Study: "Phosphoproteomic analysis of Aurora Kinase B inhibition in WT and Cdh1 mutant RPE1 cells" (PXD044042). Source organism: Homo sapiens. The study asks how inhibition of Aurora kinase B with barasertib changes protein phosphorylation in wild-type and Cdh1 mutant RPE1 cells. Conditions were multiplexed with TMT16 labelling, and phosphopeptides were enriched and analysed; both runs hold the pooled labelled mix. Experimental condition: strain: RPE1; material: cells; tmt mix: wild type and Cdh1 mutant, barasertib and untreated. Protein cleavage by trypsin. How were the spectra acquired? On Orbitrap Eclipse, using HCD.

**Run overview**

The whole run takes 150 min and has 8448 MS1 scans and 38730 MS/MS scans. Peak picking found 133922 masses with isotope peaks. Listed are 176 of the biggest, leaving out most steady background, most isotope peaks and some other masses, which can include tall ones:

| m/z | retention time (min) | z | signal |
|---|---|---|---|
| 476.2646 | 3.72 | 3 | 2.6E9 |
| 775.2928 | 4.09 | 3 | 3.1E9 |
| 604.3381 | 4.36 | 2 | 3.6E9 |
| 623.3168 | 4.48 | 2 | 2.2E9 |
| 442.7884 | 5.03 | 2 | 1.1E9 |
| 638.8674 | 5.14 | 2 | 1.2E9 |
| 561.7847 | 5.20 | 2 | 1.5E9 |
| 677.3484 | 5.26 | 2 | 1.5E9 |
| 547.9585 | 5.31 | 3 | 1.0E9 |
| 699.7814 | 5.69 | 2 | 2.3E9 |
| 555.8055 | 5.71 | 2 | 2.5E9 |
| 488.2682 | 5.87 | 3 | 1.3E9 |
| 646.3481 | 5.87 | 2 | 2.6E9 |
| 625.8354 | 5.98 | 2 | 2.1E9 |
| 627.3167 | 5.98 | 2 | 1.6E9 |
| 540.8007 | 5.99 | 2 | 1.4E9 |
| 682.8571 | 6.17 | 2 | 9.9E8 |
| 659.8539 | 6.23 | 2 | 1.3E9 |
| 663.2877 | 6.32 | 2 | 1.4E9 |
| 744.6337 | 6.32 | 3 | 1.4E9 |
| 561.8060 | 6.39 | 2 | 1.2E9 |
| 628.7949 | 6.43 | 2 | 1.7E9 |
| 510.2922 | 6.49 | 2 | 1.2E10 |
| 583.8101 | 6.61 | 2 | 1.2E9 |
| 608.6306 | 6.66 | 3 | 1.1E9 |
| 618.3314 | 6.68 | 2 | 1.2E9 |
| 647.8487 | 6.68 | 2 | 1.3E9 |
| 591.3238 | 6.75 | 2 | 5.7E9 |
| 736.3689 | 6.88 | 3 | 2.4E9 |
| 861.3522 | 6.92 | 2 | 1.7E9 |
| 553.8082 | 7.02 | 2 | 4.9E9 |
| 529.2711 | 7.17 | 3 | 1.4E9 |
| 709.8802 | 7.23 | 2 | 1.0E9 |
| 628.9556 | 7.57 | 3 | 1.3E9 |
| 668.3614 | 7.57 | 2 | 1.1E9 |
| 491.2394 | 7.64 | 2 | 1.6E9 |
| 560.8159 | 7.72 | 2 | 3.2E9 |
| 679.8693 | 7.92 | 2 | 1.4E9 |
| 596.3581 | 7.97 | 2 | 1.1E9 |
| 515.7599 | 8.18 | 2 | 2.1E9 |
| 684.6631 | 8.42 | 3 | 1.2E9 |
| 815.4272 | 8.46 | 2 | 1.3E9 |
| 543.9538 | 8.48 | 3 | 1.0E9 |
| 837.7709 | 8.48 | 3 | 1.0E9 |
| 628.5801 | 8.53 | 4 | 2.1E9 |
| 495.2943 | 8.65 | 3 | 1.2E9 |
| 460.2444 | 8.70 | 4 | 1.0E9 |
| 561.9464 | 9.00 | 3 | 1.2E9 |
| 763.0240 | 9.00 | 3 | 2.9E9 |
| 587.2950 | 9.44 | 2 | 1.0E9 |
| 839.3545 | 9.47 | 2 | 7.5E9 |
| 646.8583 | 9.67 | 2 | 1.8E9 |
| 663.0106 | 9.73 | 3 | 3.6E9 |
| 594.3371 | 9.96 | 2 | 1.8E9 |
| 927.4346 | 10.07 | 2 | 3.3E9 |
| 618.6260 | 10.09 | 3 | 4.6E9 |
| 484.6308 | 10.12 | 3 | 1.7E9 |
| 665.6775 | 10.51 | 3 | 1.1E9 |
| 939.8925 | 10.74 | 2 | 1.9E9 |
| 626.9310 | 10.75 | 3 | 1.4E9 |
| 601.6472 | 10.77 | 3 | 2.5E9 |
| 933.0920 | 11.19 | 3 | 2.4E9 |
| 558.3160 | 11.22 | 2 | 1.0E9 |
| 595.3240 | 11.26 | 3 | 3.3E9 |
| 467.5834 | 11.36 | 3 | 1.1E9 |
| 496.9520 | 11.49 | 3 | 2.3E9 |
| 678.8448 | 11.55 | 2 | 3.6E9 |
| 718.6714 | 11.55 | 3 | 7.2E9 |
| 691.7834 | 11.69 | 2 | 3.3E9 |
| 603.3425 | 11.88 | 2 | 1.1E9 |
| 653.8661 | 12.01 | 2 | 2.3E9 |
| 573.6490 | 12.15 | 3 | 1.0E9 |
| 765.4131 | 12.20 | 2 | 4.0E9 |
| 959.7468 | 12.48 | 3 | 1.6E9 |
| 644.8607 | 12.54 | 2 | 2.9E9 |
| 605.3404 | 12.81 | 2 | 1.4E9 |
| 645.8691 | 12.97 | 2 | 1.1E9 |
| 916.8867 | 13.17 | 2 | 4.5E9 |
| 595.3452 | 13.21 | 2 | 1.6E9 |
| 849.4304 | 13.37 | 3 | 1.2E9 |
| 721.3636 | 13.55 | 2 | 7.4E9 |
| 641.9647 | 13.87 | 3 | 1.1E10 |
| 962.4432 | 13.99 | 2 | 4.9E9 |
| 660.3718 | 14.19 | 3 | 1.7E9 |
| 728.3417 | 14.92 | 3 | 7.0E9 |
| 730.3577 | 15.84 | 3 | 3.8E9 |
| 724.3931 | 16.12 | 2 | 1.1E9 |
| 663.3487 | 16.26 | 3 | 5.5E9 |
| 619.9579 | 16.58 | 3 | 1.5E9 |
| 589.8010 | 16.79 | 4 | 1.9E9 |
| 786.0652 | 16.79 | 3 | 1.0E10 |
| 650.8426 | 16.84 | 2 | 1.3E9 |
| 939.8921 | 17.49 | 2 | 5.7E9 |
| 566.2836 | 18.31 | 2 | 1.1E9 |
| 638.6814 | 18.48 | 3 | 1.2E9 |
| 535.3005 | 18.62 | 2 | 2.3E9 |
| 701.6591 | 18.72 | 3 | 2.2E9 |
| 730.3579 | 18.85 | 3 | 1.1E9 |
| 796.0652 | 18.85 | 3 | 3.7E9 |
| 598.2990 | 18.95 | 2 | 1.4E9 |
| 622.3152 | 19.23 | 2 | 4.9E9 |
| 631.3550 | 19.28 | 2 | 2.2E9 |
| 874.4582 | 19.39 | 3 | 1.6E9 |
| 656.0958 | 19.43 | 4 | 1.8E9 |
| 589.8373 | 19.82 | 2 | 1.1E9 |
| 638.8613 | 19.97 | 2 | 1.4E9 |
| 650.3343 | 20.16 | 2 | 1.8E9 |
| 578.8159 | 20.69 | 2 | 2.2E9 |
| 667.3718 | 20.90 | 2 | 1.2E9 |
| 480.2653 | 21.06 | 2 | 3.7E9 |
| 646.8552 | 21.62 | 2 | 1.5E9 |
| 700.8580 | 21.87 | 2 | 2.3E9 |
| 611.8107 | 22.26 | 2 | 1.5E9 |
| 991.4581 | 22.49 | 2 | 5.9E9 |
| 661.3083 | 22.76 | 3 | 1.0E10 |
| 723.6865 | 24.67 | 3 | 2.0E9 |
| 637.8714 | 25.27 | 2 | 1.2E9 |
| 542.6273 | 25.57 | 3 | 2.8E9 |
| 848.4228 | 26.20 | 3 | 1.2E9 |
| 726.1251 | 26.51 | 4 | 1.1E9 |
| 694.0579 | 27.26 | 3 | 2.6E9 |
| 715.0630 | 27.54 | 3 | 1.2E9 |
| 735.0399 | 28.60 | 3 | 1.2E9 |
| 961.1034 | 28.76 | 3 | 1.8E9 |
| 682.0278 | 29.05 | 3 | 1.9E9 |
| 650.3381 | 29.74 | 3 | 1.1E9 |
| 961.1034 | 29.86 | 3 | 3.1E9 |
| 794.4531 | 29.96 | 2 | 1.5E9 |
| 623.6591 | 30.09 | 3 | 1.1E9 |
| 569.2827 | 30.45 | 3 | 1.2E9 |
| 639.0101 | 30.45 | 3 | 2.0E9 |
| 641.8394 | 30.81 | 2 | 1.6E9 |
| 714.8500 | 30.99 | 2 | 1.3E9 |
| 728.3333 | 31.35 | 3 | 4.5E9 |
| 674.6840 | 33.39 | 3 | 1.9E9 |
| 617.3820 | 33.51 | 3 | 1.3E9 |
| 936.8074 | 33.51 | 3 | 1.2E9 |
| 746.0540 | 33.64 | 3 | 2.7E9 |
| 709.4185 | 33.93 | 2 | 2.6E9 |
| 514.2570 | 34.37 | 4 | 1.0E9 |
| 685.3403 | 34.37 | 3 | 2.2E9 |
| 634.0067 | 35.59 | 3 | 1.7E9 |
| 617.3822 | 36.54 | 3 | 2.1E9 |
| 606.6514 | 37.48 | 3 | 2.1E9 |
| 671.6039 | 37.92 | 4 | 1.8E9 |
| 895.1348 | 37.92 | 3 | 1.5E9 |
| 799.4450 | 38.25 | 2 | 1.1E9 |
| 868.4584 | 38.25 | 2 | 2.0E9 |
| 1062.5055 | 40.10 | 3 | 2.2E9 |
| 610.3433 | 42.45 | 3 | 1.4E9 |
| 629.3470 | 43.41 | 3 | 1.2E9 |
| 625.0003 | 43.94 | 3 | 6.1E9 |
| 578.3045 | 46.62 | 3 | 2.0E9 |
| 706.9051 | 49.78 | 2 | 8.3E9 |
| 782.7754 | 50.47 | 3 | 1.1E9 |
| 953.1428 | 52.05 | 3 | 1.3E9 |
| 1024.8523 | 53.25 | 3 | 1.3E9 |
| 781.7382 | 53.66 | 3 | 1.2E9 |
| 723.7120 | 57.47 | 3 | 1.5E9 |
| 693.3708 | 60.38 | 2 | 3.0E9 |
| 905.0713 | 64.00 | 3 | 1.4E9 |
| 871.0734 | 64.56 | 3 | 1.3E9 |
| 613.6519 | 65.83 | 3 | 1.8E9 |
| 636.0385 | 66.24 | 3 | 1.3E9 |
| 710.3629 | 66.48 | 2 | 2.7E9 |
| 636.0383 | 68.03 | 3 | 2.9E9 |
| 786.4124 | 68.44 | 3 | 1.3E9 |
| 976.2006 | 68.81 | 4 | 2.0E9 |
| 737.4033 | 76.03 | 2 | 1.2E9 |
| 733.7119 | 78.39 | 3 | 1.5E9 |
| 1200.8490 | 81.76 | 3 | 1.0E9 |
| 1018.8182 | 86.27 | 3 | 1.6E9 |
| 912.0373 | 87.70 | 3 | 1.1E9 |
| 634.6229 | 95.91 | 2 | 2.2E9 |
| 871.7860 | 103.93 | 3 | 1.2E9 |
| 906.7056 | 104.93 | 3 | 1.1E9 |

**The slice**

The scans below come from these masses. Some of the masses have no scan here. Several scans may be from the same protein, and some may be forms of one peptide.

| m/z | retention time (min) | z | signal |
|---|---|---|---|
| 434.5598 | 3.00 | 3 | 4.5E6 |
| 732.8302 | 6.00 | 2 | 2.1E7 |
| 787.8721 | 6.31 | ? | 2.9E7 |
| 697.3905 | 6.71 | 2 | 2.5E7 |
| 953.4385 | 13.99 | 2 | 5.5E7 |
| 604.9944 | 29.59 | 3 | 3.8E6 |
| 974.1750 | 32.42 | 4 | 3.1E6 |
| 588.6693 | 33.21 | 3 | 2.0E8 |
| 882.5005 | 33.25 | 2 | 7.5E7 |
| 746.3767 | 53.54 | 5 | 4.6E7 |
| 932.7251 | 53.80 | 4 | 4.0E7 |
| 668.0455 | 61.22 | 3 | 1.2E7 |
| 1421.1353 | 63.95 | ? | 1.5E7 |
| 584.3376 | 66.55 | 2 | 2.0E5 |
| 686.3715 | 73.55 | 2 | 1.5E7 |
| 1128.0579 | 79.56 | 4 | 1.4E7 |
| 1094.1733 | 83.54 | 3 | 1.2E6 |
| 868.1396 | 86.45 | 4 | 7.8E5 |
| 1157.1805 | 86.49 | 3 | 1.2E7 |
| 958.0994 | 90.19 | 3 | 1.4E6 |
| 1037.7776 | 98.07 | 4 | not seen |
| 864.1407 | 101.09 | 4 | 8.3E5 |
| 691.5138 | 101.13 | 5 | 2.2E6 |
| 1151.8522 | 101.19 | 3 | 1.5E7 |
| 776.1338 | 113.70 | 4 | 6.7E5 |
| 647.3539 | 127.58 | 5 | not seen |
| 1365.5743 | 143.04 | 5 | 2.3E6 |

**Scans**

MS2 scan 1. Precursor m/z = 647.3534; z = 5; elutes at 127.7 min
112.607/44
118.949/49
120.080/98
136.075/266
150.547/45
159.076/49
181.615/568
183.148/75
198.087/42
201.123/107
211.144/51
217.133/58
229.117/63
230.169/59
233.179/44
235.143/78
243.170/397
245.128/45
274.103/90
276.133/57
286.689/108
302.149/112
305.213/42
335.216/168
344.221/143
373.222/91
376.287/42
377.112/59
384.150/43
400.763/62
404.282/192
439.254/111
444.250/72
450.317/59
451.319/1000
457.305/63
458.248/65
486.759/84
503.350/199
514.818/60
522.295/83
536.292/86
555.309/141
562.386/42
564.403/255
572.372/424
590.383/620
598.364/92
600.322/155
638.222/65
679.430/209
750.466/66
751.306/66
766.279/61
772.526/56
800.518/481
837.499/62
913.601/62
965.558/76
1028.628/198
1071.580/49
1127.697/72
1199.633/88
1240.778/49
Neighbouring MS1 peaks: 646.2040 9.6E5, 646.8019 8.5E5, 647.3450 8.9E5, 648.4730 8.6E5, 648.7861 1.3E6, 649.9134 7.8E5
Ion assignments: 120.08 -> Imm-F | 136.08 -> Imm-Y | 159.08 -> int(AS) | 183.15 -> int(PI-CO) | 201.12 -> int(ID-CO) | 211.14 -> int(PI) | 229.12 -> int(ID) | 274.10 -> int(SAD) | 276.13 -> int(FQ) | 305.21 -> whole tag | 376.29 -> a1 | 377.11 -> int(NM[Oxidation]D) | 404.28 -> b1 | 439.25 -> int(PIID) | 451.32 -> y1 | 503.35 -> b2 | 562.39 -> a3 | 564.40 -> y2 | 572.37 -> b3-H2O | 590.38 -> b3 | 679.43 -> y3 | 750.47 -> y4 | 772.53 -> a5 | 800.52 -> b5 | 837.50 -> y5 | 913.60 -> b6 | 965.56 -> y7 | 1028.63 -> b7 | 1127.70 -> b8 | 1240.78 -> b9
Putative peptide: [TMTpro]-VVSPIIDVINM[Oxidation]DNFQYVGASADLK[TMTpro] (99%)
From: Polypeptide N-acetylgalactosaminyltransferase 2 (GALNT2, Q10471)

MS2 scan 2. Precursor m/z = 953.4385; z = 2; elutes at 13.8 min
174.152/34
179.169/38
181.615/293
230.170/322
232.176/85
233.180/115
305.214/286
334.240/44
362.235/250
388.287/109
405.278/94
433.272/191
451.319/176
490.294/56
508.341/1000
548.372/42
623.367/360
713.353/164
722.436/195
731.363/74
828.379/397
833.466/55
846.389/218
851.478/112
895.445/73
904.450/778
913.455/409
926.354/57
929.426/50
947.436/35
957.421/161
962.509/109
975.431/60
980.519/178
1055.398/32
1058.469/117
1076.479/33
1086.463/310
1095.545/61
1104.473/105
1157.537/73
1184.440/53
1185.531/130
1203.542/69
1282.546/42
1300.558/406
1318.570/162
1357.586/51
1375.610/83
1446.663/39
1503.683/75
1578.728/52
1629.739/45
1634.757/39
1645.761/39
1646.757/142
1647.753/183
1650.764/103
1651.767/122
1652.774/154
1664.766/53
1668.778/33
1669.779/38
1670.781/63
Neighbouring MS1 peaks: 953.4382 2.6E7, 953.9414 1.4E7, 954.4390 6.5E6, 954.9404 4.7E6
Ion assignments: no assignments
Putative peptide: no reliable match

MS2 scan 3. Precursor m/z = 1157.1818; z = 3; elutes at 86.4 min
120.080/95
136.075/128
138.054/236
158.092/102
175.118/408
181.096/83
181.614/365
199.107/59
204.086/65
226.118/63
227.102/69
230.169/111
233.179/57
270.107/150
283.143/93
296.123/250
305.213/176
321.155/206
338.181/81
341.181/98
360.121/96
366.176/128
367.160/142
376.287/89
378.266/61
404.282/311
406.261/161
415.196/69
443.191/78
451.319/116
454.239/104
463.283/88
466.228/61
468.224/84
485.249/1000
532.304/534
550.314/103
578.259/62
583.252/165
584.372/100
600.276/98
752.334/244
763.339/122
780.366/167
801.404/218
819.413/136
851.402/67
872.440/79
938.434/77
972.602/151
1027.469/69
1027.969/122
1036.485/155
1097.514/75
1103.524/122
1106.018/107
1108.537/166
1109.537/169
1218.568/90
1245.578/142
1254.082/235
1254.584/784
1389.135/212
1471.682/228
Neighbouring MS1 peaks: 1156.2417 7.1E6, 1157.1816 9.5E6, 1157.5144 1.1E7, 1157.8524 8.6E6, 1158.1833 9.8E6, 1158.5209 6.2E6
Ion assignments: 120.08 -> Imm-F | 136.08 -> Imm-Y | 158.09 -> y1-NH3 | 175.12 -> y1 | 270.11 -> int(PGD) | 305.21 -> whole tag | 321.16 -> y2-NH3 | 338.18 -> y2 | 360.12 -> int(PM[Oxidation]D) | 378.27 -> a1 | 406.26 -> b1 | 454.24 -> int(APER) | 463.28 -> b2 | 468.22 -> y3-NH3 | 485.25 -> y3 | 532.30 -> b3-H2O | 550.31 -> b3 | 583.25 -> y4-NH3 | 600.28 -> y4 | 780.37 -> y6-CH4SO | 801.40 -> b6-H2O | 819.41 -> b6 | 851.40 -> y7-CH4SO | 872.44 -> b7-H2O | 1036.49 -> b17-NH3(2+) | 1097.51 -> y9-H3PO4
Putative peptide: [TMTpro]-TGSPGDAPERPPLC[Carbamidomethyl]DFSEGLS[Phospho]APM[Oxidation]DFYR (65%); else [TMTpro]-TGS[Phospho]PGDAPERPPLC[Carbamidomethyl]DFSEGLSAPM[Oxidation]DFYR (20%); else [TMTpro]-TGSPGDAPERPPLC[Carbamidomethyl]DFS[Phospho]EGLSAPM[Oxidation]DFYR (5%)
From: Pleckstrin homology domain-containing family M member 2 (PLEKHM2, Q8IWE5)

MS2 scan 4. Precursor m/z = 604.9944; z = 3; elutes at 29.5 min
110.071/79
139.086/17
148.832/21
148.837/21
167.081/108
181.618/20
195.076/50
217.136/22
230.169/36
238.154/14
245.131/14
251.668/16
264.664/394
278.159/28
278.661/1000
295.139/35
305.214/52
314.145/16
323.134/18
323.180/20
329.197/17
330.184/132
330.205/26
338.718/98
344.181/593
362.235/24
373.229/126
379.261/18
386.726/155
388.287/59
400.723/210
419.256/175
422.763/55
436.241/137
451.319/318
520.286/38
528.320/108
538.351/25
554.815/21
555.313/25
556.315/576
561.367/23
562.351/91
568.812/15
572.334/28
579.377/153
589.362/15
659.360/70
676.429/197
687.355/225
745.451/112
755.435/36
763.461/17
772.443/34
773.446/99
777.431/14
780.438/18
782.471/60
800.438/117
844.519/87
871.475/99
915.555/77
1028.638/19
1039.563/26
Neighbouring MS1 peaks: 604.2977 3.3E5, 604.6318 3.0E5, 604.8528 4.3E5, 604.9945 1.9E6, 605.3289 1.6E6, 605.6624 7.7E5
Ion assignments: 110.07 -> Imm-H | 217.14 -> int(MI-CO) | 245.13 -> int(MI) | 278.66 -> b3(2+) | 305.21 -> whole tag | 330.21 -> y3-NH3(2+) | 338.72 -> y3(2+) | 344.18 -> b4(2+) | 362.24 -> b1 | 373.23 -> y4-H3PO4(2+) | 400.72 -> b5(2+) | 419.26 -> b2 | 422.76 -> y5-H3PO4(2+) | 436.24 -> b6(2+) | 451.32 -> y1 | 520.29 -> b8-H3PO4(2+) | 528.32 -> a3 | 556.32 -> b3 | 561.37 -> y2-H2O | 562.35 -> y2-NH3 | 568.81 -> b9-H3PO4(2+) | 572.33 -> parent-H3PO4(3+) | 579.38 -> y2 | 659.36 -> a4 | 676.43 -> y3 | 687.36 -> b4 | 745.45 -> y4-H3PO4 | 772.44 -> a5 | 800.44 -> b5 | 844.52 -> y5-H3PO4 | 871.48 -> b6 | 915.56 -> y6-H3PO4 | 1028.64 -> y7-H3PO4 | 1039.56 -> b8-H3PO4
Putative peptide: [TMTpro]-GGHMIAVS[Phospho]PQK[TMTpro] (99%)
From: YEATS domain-containing protein 2 (YEATS2, Q9ULM3)

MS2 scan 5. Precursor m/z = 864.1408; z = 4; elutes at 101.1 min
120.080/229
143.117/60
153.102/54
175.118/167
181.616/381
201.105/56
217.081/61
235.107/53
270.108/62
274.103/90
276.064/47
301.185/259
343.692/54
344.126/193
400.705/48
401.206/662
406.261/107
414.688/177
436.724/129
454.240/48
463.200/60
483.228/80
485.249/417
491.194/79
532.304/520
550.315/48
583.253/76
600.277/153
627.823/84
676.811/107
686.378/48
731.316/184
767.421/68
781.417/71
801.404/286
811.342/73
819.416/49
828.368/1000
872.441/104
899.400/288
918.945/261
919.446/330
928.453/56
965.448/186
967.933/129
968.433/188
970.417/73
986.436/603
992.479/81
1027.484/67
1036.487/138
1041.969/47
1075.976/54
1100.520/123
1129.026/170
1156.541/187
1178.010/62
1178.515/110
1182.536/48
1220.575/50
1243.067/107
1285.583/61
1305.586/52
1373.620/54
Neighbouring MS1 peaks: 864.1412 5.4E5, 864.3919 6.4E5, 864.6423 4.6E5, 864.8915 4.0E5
Ion assignments: 120.08 -> Imm-F | 175.12 -> y1 | 217.08 -> int(SE) | 235.11 -> int(FS) | 270.11 -> int(PGD) | 274.10 -> int(SEG) | 276.06 -> int(C[Carbamidomethyl]D) | 344.13 -> int(PMD) | 406.26 -> b1 | 414.69 -> y6(2+) | 454.24 -> int(APER) | 485.25 -> y3 | 491.19 -> int(PMDF) | 532.30 -> b3-H3PO4 | 583.25 -> y4-NH3 | 600.28 -> y4 | 627.82 -> b10-H3PO4(2+) | 676.81 -> b10(2+) | 686.38 -> b5-H3PO4 | 731.32 -> y5 | 781.42 -> b13-H3PO4(2+) | 801.40 -> b6-H3PO4 | 811.34 -> y6-NH3 | 828.37 -> y6 | 872.44 -> b7-H3PO4 | 918.95 -> b15-H3PO4(2+) | 919.45 -> b15-H3PO4(2+) 13C | 967.93 -> b15(2+) | 968.43 -> y8-H2O | 970.42 -> b7 | 986.44 -> y8 | 992.48 -> b16-H3PO4(2+) | 1075.98 -> b17-H2O(2+) | 1100.52 -> b18-H3PO4(2+) | 1129.03 -> b19-H3PO4(2+) | 1156.54 -> y10 | 1178.01 -> b19(2+) | 1178.52 -> b19(2+) 13C | 1285.58 -> y11
Putative peptide: [TMTpro]-TGS[Phospho]PGDAPERPPLC[Carbamidomethyl]DFSEGLSAPMDFYR (98%)
From: Pleckstrin homology domain-containing family M member 2 (PLEKHM2, Q8IWE5)

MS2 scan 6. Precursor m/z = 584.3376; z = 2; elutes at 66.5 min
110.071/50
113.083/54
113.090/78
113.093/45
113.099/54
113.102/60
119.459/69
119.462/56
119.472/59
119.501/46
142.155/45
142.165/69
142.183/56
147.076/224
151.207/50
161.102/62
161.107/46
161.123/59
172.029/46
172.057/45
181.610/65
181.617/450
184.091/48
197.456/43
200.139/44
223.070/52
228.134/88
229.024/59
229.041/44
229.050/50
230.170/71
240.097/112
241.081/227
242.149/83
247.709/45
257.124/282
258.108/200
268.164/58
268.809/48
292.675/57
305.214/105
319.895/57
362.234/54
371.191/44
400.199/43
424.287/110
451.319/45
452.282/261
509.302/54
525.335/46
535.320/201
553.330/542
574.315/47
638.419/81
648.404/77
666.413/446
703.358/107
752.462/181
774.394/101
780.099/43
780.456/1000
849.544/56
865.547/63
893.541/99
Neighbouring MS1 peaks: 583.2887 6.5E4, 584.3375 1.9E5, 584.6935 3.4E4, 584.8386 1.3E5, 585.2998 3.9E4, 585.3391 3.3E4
Ion assignments: 147.08 -> y1 | 200.14 -> int(LN-CO) | 228.13 -> int(LN) | 242.15 -> int(LQ) | 257.12 -> y2-H2O | 258.11 -> y2-NH3 | 305.21 -> whole tag | 371.19 -> y3-NH3 | 424.29 -> a1 | 452.28 -> b1 | 525.34 -> a2 | 535.32 -> b2-H2O | 553.33 -> b2 | 638.42 -> a3 | 648.40 -> b3-H2O | 666.41 -> b3 | 752.46 -> a4 | 780.46 -> b4 | 865.55 -> a5 | 893.54 -> b5
Putative peptide: [TMTpro]-FTLNLQQ (99%)
From: Polypeptide N-acetylgalactosaminyltransferase 2 (GALNT2, Q10471)

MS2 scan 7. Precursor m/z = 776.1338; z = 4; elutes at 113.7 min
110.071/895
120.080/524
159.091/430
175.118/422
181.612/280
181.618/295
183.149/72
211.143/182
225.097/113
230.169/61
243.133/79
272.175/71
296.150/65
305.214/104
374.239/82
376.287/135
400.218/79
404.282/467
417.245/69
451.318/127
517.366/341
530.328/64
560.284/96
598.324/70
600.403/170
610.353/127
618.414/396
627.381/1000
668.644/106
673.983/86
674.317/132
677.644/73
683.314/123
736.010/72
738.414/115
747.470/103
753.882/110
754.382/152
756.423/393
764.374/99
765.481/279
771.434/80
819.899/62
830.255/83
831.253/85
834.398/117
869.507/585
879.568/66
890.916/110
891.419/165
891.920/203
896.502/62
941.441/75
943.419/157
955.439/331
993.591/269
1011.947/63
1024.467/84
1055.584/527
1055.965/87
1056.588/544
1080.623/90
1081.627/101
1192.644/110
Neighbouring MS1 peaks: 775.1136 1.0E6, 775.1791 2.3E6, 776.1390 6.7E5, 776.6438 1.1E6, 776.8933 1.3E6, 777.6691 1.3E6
Ion assignments: 110.07 -> Imm-H | 120.08 -> Imm-F | 159.09 -> Imm-W | 175.12 -> y1 | 183.15 -> int(PL-CO) | 211.14 -> int(PL) | 225.10 -> int(SH) | 243.13 -> int(LE) | 305.21 -> whole tag | 376.29 -> a1 | 400.22 -> y3-NH3 | 404.28 -> b1 | 417.25 -> y3 | 517.37 -> b2 | 530.33 -> y4 | 600.40 -> b3-H2O | 610.35 -> y5-NH3 | 618.41 -> b3 | 627.38 -> y5 | 738.41 -> y6-H2O | 747.47 -> b4-H2O | 753.88 -> b10(2+) | 754.38 -> b10(2+) 13C | 756.42 -> y6 | 765.48 -> b4 | 869.51 -> y7 | 890.92 -> b12(2+) | 891.42 -> b12(2+) 13C | 891.92 -> b12(2+) 13C2 | 955.44 -> b13(2+) | 993.59 -> b6 | 1055.58 -> y8 | 1056.59 -> y8 13C | 1080.62 -> b7 | 1081.63 -> b7 13C | 1192.64 -> y9
Putative peptide: [TMTpro]-VLTFLDSHC[Carbamidomethyl]EC[Carbamidomethyl]NEHWLEPLLER (99%)
From: Polypeptide N-acetylgalactosaminyltransferase 2 (GALNT2, Q10471)

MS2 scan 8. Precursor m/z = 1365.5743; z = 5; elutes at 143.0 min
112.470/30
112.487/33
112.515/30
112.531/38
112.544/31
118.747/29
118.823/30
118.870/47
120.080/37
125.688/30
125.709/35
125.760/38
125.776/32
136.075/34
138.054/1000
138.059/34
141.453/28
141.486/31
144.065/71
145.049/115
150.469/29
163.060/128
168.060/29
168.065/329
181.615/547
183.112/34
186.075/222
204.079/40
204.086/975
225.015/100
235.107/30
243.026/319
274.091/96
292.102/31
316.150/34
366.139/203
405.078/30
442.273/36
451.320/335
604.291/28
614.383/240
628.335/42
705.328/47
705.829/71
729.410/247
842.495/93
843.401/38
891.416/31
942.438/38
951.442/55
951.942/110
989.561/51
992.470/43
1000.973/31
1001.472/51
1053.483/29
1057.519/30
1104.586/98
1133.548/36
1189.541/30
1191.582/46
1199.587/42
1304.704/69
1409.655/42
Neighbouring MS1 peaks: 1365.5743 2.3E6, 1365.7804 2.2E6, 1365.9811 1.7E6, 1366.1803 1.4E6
Ion assignments: no assignments
Putative peptide: unknown

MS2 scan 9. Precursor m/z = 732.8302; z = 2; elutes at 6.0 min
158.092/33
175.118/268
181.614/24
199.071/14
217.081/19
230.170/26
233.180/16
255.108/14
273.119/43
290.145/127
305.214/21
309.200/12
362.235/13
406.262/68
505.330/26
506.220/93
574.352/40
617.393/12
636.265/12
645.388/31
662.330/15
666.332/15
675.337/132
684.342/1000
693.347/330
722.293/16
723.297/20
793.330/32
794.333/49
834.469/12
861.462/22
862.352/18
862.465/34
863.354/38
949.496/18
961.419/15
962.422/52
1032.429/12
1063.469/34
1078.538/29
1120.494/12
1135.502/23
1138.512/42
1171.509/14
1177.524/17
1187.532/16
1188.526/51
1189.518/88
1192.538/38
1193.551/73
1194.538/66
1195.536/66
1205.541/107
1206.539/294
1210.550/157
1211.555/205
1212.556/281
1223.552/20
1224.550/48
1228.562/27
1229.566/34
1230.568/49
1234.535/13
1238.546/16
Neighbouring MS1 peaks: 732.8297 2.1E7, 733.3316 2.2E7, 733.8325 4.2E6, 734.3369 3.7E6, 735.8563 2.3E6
Ion assignments: 158.09 -> y1-NH3 | 175.12 -> y1 | 273.12 -> y2-NH3 | 290.15 -> y2 | 305.21 -> whole tag | 406.26 -> b1 | 505.33 -> b2 | 506.22 -> y4 | 574.35 -> b3-H3PO4 | 645.39 -> b4-H3PO4 | 722.29 -> y6 | 793.33 -> y7 | 861.46 -> b6-H3PO4 | 862.35 -> y8-H3PO4 | 961.42 -> y9-H3PO4
Putative peptide: [TMTpro]-TVS[Phospho]ASESEDR (99%)
From: Cell cycle progression protein 1 (CCPG1, Q9ULG6)

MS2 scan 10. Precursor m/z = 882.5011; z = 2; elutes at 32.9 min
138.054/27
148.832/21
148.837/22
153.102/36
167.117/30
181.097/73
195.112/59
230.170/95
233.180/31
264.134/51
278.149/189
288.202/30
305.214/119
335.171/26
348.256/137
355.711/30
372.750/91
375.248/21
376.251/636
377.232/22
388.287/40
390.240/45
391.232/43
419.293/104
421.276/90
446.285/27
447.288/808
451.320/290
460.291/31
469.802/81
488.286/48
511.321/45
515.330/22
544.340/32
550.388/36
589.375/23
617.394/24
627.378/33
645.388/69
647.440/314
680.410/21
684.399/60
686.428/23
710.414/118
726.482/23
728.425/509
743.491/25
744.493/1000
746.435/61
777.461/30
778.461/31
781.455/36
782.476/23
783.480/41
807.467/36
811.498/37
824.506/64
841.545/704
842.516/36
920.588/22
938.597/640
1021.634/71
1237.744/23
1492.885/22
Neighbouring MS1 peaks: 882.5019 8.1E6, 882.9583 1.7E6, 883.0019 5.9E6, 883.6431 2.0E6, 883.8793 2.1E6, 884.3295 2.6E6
Ion assignments: 167.12 -> int(PP-CO) | 195.11 -> int(PP) | 305.21 -> whole tag | 348.26 -> a1 | 376.25 -> b1 | 391.23 -> int(PPPV) | 419.29 -> a2 | 421.28 -> y5(2+) | 447.29 -> b2 | 451.32 -> y1 | 469.80 -> y6(2+) | 488.29 -> int(PPPPV) | 511.32 -> y7-H3PO4(2+) | 544.34 -> b3 | 550.39 -> y2 | 617.39 -> a4 | 627.38 -> b4-H2O | 645.39 -> b4 | 647.44 -> y3 | 726.48 -> y4-H2O | 728.43 -> b5-H3PO4 | 744.49 -> y4 | 841.55 -> y5 | 938.60 -> y6 | 1021.63 -> y7-H3PO4
Putative peptide: [TMTpro]-AAPTT[Phospho]PPPPVK[TMTpro] (99%)
From: NCK-interacting protein with SH3 domain (NCKIPSD, Q9NZQ3)

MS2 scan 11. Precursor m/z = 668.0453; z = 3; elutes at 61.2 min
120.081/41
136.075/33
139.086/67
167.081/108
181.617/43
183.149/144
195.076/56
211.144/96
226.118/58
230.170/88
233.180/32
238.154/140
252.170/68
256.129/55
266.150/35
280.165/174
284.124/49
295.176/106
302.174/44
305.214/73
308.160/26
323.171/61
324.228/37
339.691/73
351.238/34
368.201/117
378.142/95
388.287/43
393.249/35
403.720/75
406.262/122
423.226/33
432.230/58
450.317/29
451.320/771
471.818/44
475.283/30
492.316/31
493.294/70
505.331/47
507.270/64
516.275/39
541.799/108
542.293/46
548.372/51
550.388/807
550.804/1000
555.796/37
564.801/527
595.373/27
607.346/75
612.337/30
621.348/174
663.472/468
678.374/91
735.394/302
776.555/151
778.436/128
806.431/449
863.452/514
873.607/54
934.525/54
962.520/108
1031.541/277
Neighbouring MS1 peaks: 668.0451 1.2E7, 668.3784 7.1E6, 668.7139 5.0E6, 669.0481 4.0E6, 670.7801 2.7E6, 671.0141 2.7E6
Ion assignments: 183.15 -> int(PL-CO) | 211.14 -> int(PL) | 305.21 -> whole tag | 324.23 -> int(PLL) | 378.14 -> int(S[Phospho]PL) | 406.26 -> b1 | 451.32 -> y1 | 471.82 -> y6-H3PO4(2+) | 475.28 -> b2-H2O | 493.29 -> b2 | 550.39 -> y2 | 621.35 -> b3 | 663.47 -> y3 | 678.37 -> b4 | 735.39 -> b5 | 776.56 -> y4 | 778.44 -> a6 | 806.43 -> b6 | 863.45 -> b7 | 873.61 -> y5 | 934.53 -> a8 | 962.52 -> b8 | 1031.54 -> b9-H3PO4
Putative peptide: [TMTpro]-TSQGGAGVS[Phospho]PLLVK[TMTpro] (99%)
From: Zinc finger protein 827 (ZNF827, Q17R98)

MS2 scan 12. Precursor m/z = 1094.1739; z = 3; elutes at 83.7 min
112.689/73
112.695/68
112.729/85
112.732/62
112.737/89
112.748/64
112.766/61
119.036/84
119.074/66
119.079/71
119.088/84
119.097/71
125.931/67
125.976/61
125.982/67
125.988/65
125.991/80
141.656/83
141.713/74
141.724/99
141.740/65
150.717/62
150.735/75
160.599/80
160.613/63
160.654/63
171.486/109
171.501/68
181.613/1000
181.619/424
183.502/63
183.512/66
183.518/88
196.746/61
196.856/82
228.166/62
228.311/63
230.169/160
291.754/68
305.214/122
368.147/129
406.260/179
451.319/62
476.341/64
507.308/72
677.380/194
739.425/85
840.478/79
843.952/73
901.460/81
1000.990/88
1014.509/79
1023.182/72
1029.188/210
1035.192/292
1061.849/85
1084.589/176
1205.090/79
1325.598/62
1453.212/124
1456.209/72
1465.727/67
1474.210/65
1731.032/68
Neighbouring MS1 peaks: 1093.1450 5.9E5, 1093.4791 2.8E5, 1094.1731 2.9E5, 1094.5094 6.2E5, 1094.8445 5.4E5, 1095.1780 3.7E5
Ion assignments: 305.21 -> whole tag | 406.26 -> b1 | 451.32 -> y1 | 507.31 -> b2 | 677.38 -> b4-H3PO4 | 739.43 -> y4 | 840.48 -> y5 | 1084.59 -> y7
Putative peptide: [TMTpro]-TTTS[Phospho]PFFSEDTFRQS[Phospho]PFTSNSK[TMTpro] (50%); else [TMTpro]-TTTS[Phospho]PFFS[Phospho]EDTFRQSPFTSNSK[TMTpro] (20%); else [TMTpro]-TTT[Phospho]SPFFSEDTFRQS[Phospho]PFTSNSK[TMTpro] (10%); else [TMTpro]-TTTS[Phospho]PFFSEDT[Phospho]FRQSPFTSNSK[TMTpro] (5%)
From: Zinc finger protein 827 (ZNF827, Q17R98), if the peptide is right

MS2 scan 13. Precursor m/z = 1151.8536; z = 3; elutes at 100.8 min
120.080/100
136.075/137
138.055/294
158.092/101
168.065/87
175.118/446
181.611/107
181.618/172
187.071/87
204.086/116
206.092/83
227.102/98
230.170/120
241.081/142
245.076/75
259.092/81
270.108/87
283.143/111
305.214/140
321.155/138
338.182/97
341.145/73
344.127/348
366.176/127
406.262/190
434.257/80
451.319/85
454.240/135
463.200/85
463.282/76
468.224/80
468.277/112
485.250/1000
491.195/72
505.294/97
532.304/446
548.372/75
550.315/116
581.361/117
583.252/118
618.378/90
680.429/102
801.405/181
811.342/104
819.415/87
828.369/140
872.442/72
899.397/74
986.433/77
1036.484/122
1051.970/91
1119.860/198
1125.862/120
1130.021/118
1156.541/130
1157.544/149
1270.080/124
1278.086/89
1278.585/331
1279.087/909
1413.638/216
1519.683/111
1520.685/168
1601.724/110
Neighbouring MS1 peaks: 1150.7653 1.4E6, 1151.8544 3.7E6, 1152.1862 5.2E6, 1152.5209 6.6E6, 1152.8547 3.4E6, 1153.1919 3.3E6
Same neutral mass as scan 5, at another charge and at about the same time. Recurring here: that scan's b1, y1, y3, y6, y8 and y10.
Ion assignments: 120.08 -> Imm-F | 136.08 -> Imm-Y | 158.09 -> y1-NH3 | 175.12 -> y1 | 270.11 -> int(PGD) | 305.21 -> whole tag | 321.16 -> y2-NH3 | 338.18 -> y2 | 341.15 -> int(PGDA) | 344.13 -> int(PMD) | 406.26 -> b1 | 454.24 -> int(APER) | 463.28 -> b2 | 468.22 -> y3-NH3 | 485.25 -> y3 | 491.20 -> int(PMDF) | 532.30 -> b3-H3PO4 | 583.25 -> y4-NH3 | 801.41 -> b6-H3PO4 | 811.34 -> y6-NH3 | 828.37 -> y6 | 872.44 -> b7-H3PO4 | 986.43 -> y8 | 1156.54 -> y10 | 1157.54 -> y10 13C | 1519.68 -> y13 | 1520.69 -> y13 13C
Putative peptide: [TMTpro]-TGS[Phospho]PGDAPERPPLC[Carbamidomethyl]DFSEGLSAPMDFYR (90%)
From: Pleckstrin homology domain-containing family M member 2 (PLEKHM2, Q8IWE5)

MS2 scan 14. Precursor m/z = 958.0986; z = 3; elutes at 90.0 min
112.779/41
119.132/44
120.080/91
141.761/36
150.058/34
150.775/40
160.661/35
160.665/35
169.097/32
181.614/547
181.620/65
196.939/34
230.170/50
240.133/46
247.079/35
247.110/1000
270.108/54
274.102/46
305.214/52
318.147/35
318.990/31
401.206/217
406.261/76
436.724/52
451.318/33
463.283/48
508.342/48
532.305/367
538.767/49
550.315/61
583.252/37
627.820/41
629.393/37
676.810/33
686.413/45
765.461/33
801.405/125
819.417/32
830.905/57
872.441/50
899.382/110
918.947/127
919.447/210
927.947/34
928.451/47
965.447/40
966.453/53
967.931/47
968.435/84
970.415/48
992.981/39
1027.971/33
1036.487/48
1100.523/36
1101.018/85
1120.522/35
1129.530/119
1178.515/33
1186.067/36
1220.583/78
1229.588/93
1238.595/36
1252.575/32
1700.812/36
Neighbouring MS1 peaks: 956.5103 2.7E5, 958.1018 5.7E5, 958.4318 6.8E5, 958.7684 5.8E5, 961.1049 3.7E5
Relative to scan 5, this peptide measures about 581.26 Da lighter. The peaks in common include scan 5's b1, b7, b10(2+) and b15(2+). Shifted by that mass: scan 5's y5 to 150.06 (y1 here), y6 to 247.11 (y2 here).
Ion assignments: 120.08 -> Imm-F | 150.06 -> y1 | 169.10 -> int(AP) | 247.11 -> y2 | 270.11 -> int(PGD) | 274.10 -> int(SEG) | 305.21 -> whole tag | 318.15 -> y3 | 406.26 -> b1 | 463.28 -> b2 | 532.31 -> b3-H3PO4 | 583.25 -> int(PPLC[Carbamidomethyl]D) | 627.82 -> b10-H3PO4(2+) | 676.81 -> b10(2+) | 801.41 -> b6-H3PO4 | 872.44 -> b7-H3PO4 | 899.38 -> b6 | 918.95 -> b15-H3PO4(2+) | 919.45 -> b15-H3PO4(2+) 13C | 967.93 -> b15(2+) | 968.44 -> b15(2+) 13C | 970.42 -> b7 | 1100.52 -> b18-H3PO4(2+) | 1101.02 -> b18-H3PO4(2+) 13C
Putative peptide: [TMTpro]-TGS[Phospho]PGDAPERPPLC[Carbamidomethyl]DFSEGLSAPM (90%)
From: Pleckstrin homology domain-containing family M member 2 (PLEKHM2, Q8IWE5)

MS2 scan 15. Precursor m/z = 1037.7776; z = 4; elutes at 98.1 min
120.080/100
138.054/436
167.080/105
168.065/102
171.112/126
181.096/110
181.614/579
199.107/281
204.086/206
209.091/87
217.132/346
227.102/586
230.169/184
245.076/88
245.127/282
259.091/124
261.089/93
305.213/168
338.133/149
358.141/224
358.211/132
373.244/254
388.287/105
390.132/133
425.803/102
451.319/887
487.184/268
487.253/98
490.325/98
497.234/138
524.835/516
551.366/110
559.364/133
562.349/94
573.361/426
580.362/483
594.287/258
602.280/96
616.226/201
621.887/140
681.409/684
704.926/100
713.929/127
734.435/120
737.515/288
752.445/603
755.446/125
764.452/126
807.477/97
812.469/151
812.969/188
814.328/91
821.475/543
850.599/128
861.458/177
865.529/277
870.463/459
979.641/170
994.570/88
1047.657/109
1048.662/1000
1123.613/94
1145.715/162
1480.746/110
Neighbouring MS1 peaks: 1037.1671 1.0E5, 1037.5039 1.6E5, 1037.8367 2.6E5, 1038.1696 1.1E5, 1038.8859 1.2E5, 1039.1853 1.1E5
Ion assignments: 120.08 -> Imm-F | 171.11 -> int(PT-CO) | 181.10 -> int(PT-H2O) | 199.11 -> int(PT) | 209.09 -> int(EP-H2O) | 217.13 -> int(PF-CO) | 227.10 -> int(EP) | 245.08 -> int(ED) | 245.13 -> int(PF) | 259.09 -> int(EE) | 261.09 -> int(EM) | 305.21 -> whole tag | 358.14 -> int(PEM) | 358.21 -> int(PFL) | 390.13 -> int(EME) | 425.80 -> b2(2+) | 451.32 -> y1 | 487.18 -> int(PEME) | 487.25 -> int(PFLE) | 490.33 -> b3(2+) | 497.23 -> int(PPSTN) | 524.84 -> b4-H3PO4(2+) | 562.35 -> y2-H2O | 573.36 -> b5-H3PO4(2+) | 580.36 -> y2 | 594.29 -> int(PPPSTN) | 602.28 -> int(PFLED) | 616.23 -> int(PEMEE) | 621.89 -> b6-H3PO4(2+) | 681.41 -> y3 | 713.93 -> b8-H3PO4(2+) | 734.44 -> y4-H2O | 737.52 -> b1 | 752.45 -> y4 | 764.45 -> b9-H3PO4(2+) | 821.48 -> b10-H3PO4(2+) | 850.60 -> b2 | 861.46 -> b10-H2O(2+) | 865.53 -> y5 | 870.46 -> b10(2+) | 979.64 -> b3 | 994.57 -> y6 | 1048.66 -> b4-H3PO4 | 1123.61 -> y7 | 1145.72 -> b5-H3PO4 | 1480.75 -> y10
Putative peptide: [TMTpro]-K[TMTpro]LES[Phospho]PPPSTNPFLEDEPTPEMEELATEK[TMTpro] (99%)
From: Vacuolar protein sorting-associated protein 53 homolog (VPS53, Q5VIR6)

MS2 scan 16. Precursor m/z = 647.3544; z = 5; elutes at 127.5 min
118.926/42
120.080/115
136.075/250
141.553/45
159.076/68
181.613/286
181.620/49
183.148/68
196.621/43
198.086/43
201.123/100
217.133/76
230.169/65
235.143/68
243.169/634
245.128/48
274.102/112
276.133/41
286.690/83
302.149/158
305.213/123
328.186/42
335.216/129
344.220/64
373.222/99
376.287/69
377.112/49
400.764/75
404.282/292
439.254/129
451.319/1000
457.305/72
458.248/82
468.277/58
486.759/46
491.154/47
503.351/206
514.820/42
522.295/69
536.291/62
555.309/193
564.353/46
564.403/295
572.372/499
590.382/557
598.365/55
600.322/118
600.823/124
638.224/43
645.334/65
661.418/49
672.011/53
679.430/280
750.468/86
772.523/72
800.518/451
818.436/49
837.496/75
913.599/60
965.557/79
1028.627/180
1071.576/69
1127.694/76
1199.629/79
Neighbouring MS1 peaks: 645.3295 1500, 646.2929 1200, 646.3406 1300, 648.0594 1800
Same precursor as scan 1 and at about the same time. Shared peaks include that scan's b7, b8, y1, y2, y3, y4, y5 and y7.
Ion assignments: 120.08 -> Imm-F | 136.08 -> Imm-Y | 159.08 -> int(AS) | 274.10 -> int(SAD) | 276.13 -> int(FQ) | 305.21 -> whole tag | 328.19 -> int(IDV) | 376.29 -> a1 | 377.11 -> int(NM[Oxidation]D) | 404.28 -> b1 | 439.25 -> int(PIID) | 451.32 -> y1 | 491.15 -> int(NM[Oxidation]DN) | 503.35 -> b2 | 564.40 -> y2 | 572.37 -> b3-H2O | 590.38 -> b3 | 661.42 -> y3-H2O | 679.43 -> y3 | 750.47 -> y4 | 772.52 -> a5 | 800.52 -> b5 | 837.50 -> y5 | 913.60 -> b6 | 965.56 -> y7 | 1028.63 -> b7 | 1127.69 -> b8
Putative peptide: [TMTpro]-VVSPIIDVINM[Oxidation]DNFQYVGASADLK[TMTpro] (99%)
From: Polypeptide N-acetylgalactosaminyltransferase 2 (GALNT2, Q10471)

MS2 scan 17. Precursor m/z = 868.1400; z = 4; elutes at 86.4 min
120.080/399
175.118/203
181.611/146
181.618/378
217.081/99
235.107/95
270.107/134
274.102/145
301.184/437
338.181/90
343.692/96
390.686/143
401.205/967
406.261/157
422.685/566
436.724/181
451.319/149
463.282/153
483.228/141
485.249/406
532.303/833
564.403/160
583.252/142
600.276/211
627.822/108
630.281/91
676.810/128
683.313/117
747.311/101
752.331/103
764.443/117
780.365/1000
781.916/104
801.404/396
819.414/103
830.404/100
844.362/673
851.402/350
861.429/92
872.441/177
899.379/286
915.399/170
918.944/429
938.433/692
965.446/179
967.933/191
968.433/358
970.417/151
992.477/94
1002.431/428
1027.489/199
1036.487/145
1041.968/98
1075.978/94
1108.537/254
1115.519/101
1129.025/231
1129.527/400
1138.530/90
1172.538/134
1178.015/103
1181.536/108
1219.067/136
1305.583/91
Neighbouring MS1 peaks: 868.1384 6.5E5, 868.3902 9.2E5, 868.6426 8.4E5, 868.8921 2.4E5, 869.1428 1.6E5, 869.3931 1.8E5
Relative to scan 13, the neutral mass is about 15.99 Da heavier. Shared peaks include scan 13's b1, b2, y1, y2 and y3. Shifted by that mass: scan 13's y6 to 844.36, y8 to 1002.43, y10 to 1172.54.
Ion assignments: 120.08 -> Imm-F | 175.12 -> y1 | 217.08 -> int(SE) | 235.11 -> int(FS) | 270.11 -> int(PGD) | 274.10 -> int(SEG) | 338.18 -> y2 | 390.69 -> y6-CH4SO(2+) | 406.26 -> b1 | 422.69 -> y6(2+) | 463.28 -> b2 | 485.25 -> y3 | 532.30 -> b3-H3PO4 | 583.25 -> y4-NH3 | 600.28 -> y4 | 627.82 -> b10-H3PO4(2+) | 630.28 -> b3 | 676.81 -> b10(2+) | 683.31 -> y5-CH4SO | 747.31 -> y5 | 780.37 -> y6-CH4SO | 801.40 -> b6-H3PO4 | 830.40 -> b13(2+) | 844.36 -> y6 | 851.40 -> y7-CH4SO | 861.43 -> b14-H3PO4(2+) | 872.44 -> b7-H3PO4 | 899.38 -> b6 | 915.40 -> y7 | 918.94 -> b15-H3PO4(2+) | 938.43 -> y8-CH4SO | 967.93 -> b15(2+) | 968.43 -> b15(2+) 13C | 970.42 -> b7 | 992.48 -> b16-H3PO4(2+) | 1002.43 -> y8 | 1075.98 -> b17-H2O(2+) | 1108.54 -> y10-CH4SO | 1115.52 -> y9 | 1129.03 -> b19-H3PO4(2+) | 1129.53 -> b19-H3PO4(2+) 13C | 1172.54 -> y10 | 1178.02 -> b19(2+)
Putative peptide: [TMTpro]-TGS[Phospho]PGDAPERPPLC[Carbamidomethyl]DFSEGLSAPM[Oxidation]DFYR (99%)
From: Pleckstrin homology domain-containing family M member 2 (PLEKHM2, Q8IWE5)

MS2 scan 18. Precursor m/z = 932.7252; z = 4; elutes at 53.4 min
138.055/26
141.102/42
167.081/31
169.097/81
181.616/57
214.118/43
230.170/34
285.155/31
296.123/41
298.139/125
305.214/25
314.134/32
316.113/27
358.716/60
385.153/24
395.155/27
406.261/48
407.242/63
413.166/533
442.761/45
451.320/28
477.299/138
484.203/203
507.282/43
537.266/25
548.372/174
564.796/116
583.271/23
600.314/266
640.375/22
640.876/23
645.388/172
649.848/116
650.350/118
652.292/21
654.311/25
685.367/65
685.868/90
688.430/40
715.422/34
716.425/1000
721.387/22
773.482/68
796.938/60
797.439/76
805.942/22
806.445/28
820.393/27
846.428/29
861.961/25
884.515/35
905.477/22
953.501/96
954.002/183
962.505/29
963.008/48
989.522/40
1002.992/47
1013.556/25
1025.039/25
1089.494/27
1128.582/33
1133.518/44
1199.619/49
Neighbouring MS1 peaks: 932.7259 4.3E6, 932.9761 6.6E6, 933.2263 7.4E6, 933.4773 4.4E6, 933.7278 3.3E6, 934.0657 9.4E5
Ion assignments: 214.12 -> int(AAA) | 285.16 -> int(AAAA) | 296.12 -> int(PSE-H2O) | 298.14 -> int(PAE) | 305.21 -> whole tag | 314.13 -> int(PSE) | 316.11 -> int(AED) | 406.26 -> b1 | 413.17 -> int(PAED) | 451.32 -> y1 | 477.30 -> b2 | 484.20 -> int(PAEDA) | 537.27 -> int(PAAPAE) | 548.37 -> y2 | 583.27 -> int(PAEDAV) | 640.38 -> y9-H3PO4(2+) | 640.88 -> y9-H3PO4(2+) 13C | 645.39 -> b4 | 688.43 -> a5 | 716.43 -> b5 | 773.48 -> y4 | 796.94 -> y12-H3PO4(2+) | 797.44 -> y12-H3PO4(2+) 13C | 884.52 -> b7 | 953.50 -> y15-H3PO4(2+) | 954.00 -> y15-H3PO4(2+) 13C | 1013.56 -> b8 | 1128.58 -> b9 | 1199.62 -> b10
Putative peptide: [TMTpro]-TAPAAPAEDAVAAAAAAPSEPSEPSRPS[Phospho]PQPK[TMTpro] (70%); else [TMTpro]-TAPAAPAEDAVAAAAAAPSEPSEPS[Phospho]RPSPQPK[TMTpro] (15%)
From: Pleckstrin homology-like domain family A member 2 (PHLDA2, Q53GA4)

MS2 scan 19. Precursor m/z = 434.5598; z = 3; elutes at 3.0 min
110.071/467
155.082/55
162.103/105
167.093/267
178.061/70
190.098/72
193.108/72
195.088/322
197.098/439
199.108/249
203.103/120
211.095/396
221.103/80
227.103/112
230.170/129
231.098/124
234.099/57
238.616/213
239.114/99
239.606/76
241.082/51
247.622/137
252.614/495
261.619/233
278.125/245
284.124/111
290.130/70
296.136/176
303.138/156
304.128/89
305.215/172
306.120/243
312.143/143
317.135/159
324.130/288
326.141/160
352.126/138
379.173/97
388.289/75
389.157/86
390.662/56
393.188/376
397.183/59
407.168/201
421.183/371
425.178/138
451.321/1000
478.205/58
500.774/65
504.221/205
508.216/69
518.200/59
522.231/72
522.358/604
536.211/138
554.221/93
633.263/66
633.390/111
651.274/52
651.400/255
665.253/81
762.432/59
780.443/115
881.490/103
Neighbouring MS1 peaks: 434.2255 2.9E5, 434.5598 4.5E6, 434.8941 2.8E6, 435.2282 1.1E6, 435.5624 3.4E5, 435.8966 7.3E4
Ion assignments: 305.22 -> whole tag | 451.32 -> y1 | 522.36 -> y2 | 633.39 -> y3-H2O | 651.40 -> y3 | 762.43 -> y4-H2O | 780.44 -> y4
Putative peptide: SSLM[Oxidation]SEEAK[TMTpro] (90%)
From: Syntaxin-8 (STX8, Q9UNK0)

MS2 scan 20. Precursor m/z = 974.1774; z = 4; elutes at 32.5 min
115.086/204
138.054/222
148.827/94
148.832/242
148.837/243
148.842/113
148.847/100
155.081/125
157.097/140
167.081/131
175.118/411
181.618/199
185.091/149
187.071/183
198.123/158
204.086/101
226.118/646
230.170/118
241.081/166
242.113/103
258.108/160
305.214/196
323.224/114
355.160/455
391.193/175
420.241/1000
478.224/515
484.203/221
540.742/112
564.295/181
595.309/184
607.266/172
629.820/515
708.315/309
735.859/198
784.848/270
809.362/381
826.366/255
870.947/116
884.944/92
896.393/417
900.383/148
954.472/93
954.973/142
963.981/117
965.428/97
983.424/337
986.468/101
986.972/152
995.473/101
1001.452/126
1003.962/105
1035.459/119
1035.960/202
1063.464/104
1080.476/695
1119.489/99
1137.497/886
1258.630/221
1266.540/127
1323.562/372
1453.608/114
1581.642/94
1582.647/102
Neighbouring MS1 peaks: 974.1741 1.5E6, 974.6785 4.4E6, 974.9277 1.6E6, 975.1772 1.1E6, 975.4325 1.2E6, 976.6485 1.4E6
Ion assignments: 155.08 -> int(GP) | 157.10 -> int(PS-CO) | 167.08 -> int(PS-H2O) | 175.12 -> y1 | 185.09 -> int(PS) | 187.07 -> int(EG) | 198.12 -> int(PQ-CO) | 226.12 -> int(PQ) | 242.11 -> int(GPS) | 258.11 -> int(QE) | 305.21 -> whole tag | 355.16 -> int(PQE) | 391.19 -> y3 | 420.24 -> b1 | 478.22 -> y4 | 484.20 -> int(PQEE) | 540.74 -> y10(2+) | 607.27 -> y5 | 629.82 -> b10-H3PO4(2+) | 708.32 -> y6 | 735.86 -> b12-H3PO4(2+) | 784.85 -> b12(2+) | 809.36 -> y7 | 826.37 -> b13-H2O(2+) | 896.39 -> y8 | 965.43 -> b15(2+) | 983.42 -> y9 | 995.47 -> b17-H3PO4(2+) | 1035.46 -> b17-H2O(2+) | 1035.96 -> b17-NH3(2+) | 1080.48 -> y10 | 1119.49 -> y11-H2O | 1137.50 -> y11 | 1258.63 -> b10-H3PO4 | 1266.54 -> y12 | 1323.56 -> y13 | 1581.64 -> y15 | 1582.65 -> y15 13C
Putative peptide: [TMTpro]-N[Deamidated]GS[Phospho]PSLGRDSPDTM[Oxidation]LASPQEEGEGPSSTTESSER (90%)
From: Pleckstrin homology domain-containing family M member 2 (PLEKHM2, Q8IWE5)

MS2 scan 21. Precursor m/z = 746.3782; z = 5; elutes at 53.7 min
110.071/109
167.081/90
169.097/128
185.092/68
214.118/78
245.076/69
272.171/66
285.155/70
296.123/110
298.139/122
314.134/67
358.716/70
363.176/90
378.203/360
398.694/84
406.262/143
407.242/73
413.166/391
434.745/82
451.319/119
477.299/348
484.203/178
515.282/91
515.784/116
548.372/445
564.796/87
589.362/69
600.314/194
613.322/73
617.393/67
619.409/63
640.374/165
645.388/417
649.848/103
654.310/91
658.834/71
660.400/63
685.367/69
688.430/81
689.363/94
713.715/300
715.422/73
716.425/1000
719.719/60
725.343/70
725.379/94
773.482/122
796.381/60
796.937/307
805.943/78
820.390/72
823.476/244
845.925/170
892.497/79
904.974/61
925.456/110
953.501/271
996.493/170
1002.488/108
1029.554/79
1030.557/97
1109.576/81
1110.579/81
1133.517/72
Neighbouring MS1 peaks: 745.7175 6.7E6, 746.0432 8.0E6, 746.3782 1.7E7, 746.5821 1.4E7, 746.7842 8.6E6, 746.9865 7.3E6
Ion assignments: 167.08 -> int(PS-H2O) | 169.10 -> int(AP) | 185.09 -> int(PS) | 214.12 -> int(AAA) | 245.08 -> int(ED) | 285.16 -> int(AAAA) | 296.12 -> int(PSE-H2O) | 298.14 -> int(PAE) | 314.13 -> int(PSE) | 406.26 -> b1 | 413.17 -> int(PAED) | 451.32 -> y1 | 477.30 -> b2 | 484.20 -> int(PAEDA) | 548.37 -> y2 | 617.39 -> a4 | 640.37 -> y9-H3PO4(2+) | 645.39 -> b4 | 688.43 -> a5 | 689.36 -> y9(2+) | 716.43 -> b5 | 773.48 -> y4 | 796.94 -> y12-H3PO4(2+) | 845.93 -> y12(2+) | 904.97 -> y14-H3PO4(2+) | 953.50 -> y15-H3PO4(2+) | 1002.49 -> y15(2+) | 1110.58 -> b9-H2O
Putative peptide: [TMTpro]-TAPAAPAEDAVAAAAAAPSEPSEPSRPS[Phospho]PQPK[TMTpro] (70%); else [TMTpro]-TAPAAPAEDAVAAAAAAPSEPSEPS[Phospho]RPSPQPK[TMTpro] (20%)
From: Pleckstrin homology-like domain family A member 2 (PHLDA2, Q53GA4)

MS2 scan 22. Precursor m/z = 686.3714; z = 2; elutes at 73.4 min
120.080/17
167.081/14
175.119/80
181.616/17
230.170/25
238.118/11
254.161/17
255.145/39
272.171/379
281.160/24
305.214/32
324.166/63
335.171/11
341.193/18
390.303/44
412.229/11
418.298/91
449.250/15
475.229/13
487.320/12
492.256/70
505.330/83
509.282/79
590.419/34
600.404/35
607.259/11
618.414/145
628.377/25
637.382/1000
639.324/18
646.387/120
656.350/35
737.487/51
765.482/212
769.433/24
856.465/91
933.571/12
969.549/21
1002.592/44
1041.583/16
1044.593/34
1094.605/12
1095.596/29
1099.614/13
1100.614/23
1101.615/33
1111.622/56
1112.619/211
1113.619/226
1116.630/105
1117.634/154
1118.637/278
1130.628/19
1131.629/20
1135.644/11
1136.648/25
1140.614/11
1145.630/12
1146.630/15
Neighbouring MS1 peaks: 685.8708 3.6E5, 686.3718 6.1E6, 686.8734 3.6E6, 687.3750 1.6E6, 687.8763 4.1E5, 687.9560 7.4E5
Ion assignments: 120.08 -> Imm-F | 175.12 -> y1 | 254.16 -> y2-H2O | 255.15 -> y2-NH3 | 272.17 -> y2 | 305.21 -> whole tag | 341.19 -> y3-H3PO4 | 390.30 -> a1 | 412.23 -> y4-H3PO4 | 418.30 -> b1 | 487.32 -> b2-H2O | 505.33 -> b2 | 509.28 -> y5-H3PO4 | 590.42 -> a3 | 600.40 -> b3-H2O | 607.26 -> y5 | 618.41 -> b3 | 637.38 -> parent-H3PO4(2+) | 656.35 -> y6-H3PO4 | 737.49 -> a4 | 765.48 -> b4 | 769.43 -> y7-H3PO4 | 856.47 -> y8-H3PO4 | 933.57 -> b6 | 1002.59 -> b7-H3PO4
Putative peptide: [TMTpro]-LSLFPAS[Phospho]PR (99%)
From: Pleckstrin homology-like domain family A member 2 (PHLDA2, Q53GA4)

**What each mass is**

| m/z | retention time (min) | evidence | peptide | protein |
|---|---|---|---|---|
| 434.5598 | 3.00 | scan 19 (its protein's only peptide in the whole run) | SSLM[Oxidation]SEEAK[TMTpro] | STX8 (rests on one peptide) |
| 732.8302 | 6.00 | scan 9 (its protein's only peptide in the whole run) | [TMTpro]-TVS[Phospho]ASESEDR | CCPG1 (rests on one peptide) |
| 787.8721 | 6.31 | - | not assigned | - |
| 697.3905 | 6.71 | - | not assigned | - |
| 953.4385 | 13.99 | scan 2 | not assigned | - |
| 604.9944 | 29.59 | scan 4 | [TMTpro]-GGHMIAVS[Phospho]PQK[TMTpro] | YEATS2 |
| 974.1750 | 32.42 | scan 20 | [TMTpro]-N[Deamidated]GS[Phospho]PSLGRDSPDTM[Oxidation]LASPQEEGEGPSSTTESSER | PLEKHM2 |
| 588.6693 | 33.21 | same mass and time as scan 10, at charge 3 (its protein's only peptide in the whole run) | [TMTpro]-AAPTT[Phospho]PPPPVK[TMTpro] | NCKIPSD (rests on one peptide) |
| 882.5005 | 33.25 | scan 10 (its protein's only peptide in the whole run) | [TMTpro]-AAPTT[Phospho]PPPPVK[TMTpro] | NCKIPSD (rests on one peptide) |
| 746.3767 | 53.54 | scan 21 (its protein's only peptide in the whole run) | [TMTpro]-TAPAAPAEDAVAAAAAAPSEPSEPSRPS[Phospho]PQPK[TMTpro] (site uncertain) | PHLDA2 (rests on one peptide) |
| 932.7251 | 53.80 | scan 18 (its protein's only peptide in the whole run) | [TMTpro]-TAPAAPAEDAVAAAAAAPSEPSEPSRPS[Phospho]PQPK[TMTpro] (site uncertain) | PHLDA2 (rests on one peptide) |
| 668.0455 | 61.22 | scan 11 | [TMTpro]-TSQGGAGVS[Phospho]PLLVK[TMTpro] | ZNF827 |
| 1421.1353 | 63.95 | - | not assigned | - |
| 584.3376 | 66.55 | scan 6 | [TMTpro]-FTLNLQQ | GALNT2 |
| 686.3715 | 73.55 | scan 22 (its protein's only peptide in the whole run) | [TMTpro]-LSLFPAS[Phospho]PR | PHLDA2 (rests on one peptide) |
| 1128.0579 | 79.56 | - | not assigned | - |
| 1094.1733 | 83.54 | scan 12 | [TMTpro]-TTTS[Phospho]PFFSEDTFRQS[Phospho]PFTSNSK[TMTpro] (only a guess) | ZNF827, if the peptide is right |
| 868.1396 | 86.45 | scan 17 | [TMTpro]-TGS[Phospho]PGDAPERPPLC[Carbamidomethyl]DFSEGLSAPM[Oxidation]DFYR | PLEKHM2 |
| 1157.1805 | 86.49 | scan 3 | [TMTpro]-TGSPGDAPERPPLC[Carbamidomethyl]DFSEGLS[Phospho]APM[Oxidation]DFYR (site uncertain) | PLEKHM2 |
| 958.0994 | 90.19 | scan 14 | [TMTpro]-TGS[Phospho]PGDAPERPPLC[Carbamidomethyl]DFSEGLSAPM | PLEKHM2 |
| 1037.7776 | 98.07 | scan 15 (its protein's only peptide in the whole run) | [TMTpro]-K[TMTpro]LES[Phospho]PPPSTNPFLEDEPTPEMEELATEK[TMTpro] | VPS53 (rests on one peptide) |
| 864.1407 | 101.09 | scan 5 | [TMTpro]-TGS[Phospho]PGDAPERPPLC[Carbamidomethyl]DFSEGLSAPMDFYR | PLEKHM2 |
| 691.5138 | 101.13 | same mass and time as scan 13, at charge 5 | [TMTpro]-TGS[Phospho]PGDAPERPPLC[Carbamidomethyl]DFSEGLSAPMDFYR | PLEKHM2 |
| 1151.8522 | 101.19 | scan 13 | [TMTpro]-TGS[Phospho]PGDAPERPPLC[Carbamidomethyl]DFSEGLSAPMDFYR | PLEKHM2 |
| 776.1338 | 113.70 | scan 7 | [TMTpro]-VLTFLDSHC[Carbamidomethyl]EC[Carbamidomethyl]NEHWLEPLLER | GALNT2 |
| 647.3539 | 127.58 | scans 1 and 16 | [TMTpro]-VVSPIIDVINM[Oxidation]DNFQYVGASADLK[TMTpro] | GALNT2 |
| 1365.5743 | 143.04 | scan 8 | not assigned | - |

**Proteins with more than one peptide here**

- Scans 1, 6, 7 and 16: 3 peptides of Polypeptide N-acetylgalactosaminyltransferase 2 (GALNT2, Q10471). These scans cover residues 219-240, 248-271 and 565-571 of its 571 residues.
- Scans 3, 5, 13, 14, 17 and 20: 3 peptides of Pleckstrin homology domain-containing family M member 2 (PLEKHM2, Q8IWE5). These scans cover residues 355-388 and 439-466 of its 1019 residues.
- Scans 18, 21 and 22: 2 peptides of Pleckstrin homology-like domain family A member 2 (PHLDA2, Q53GA4). These scans cover residues 36-44 and 117-148 of its 152 residues.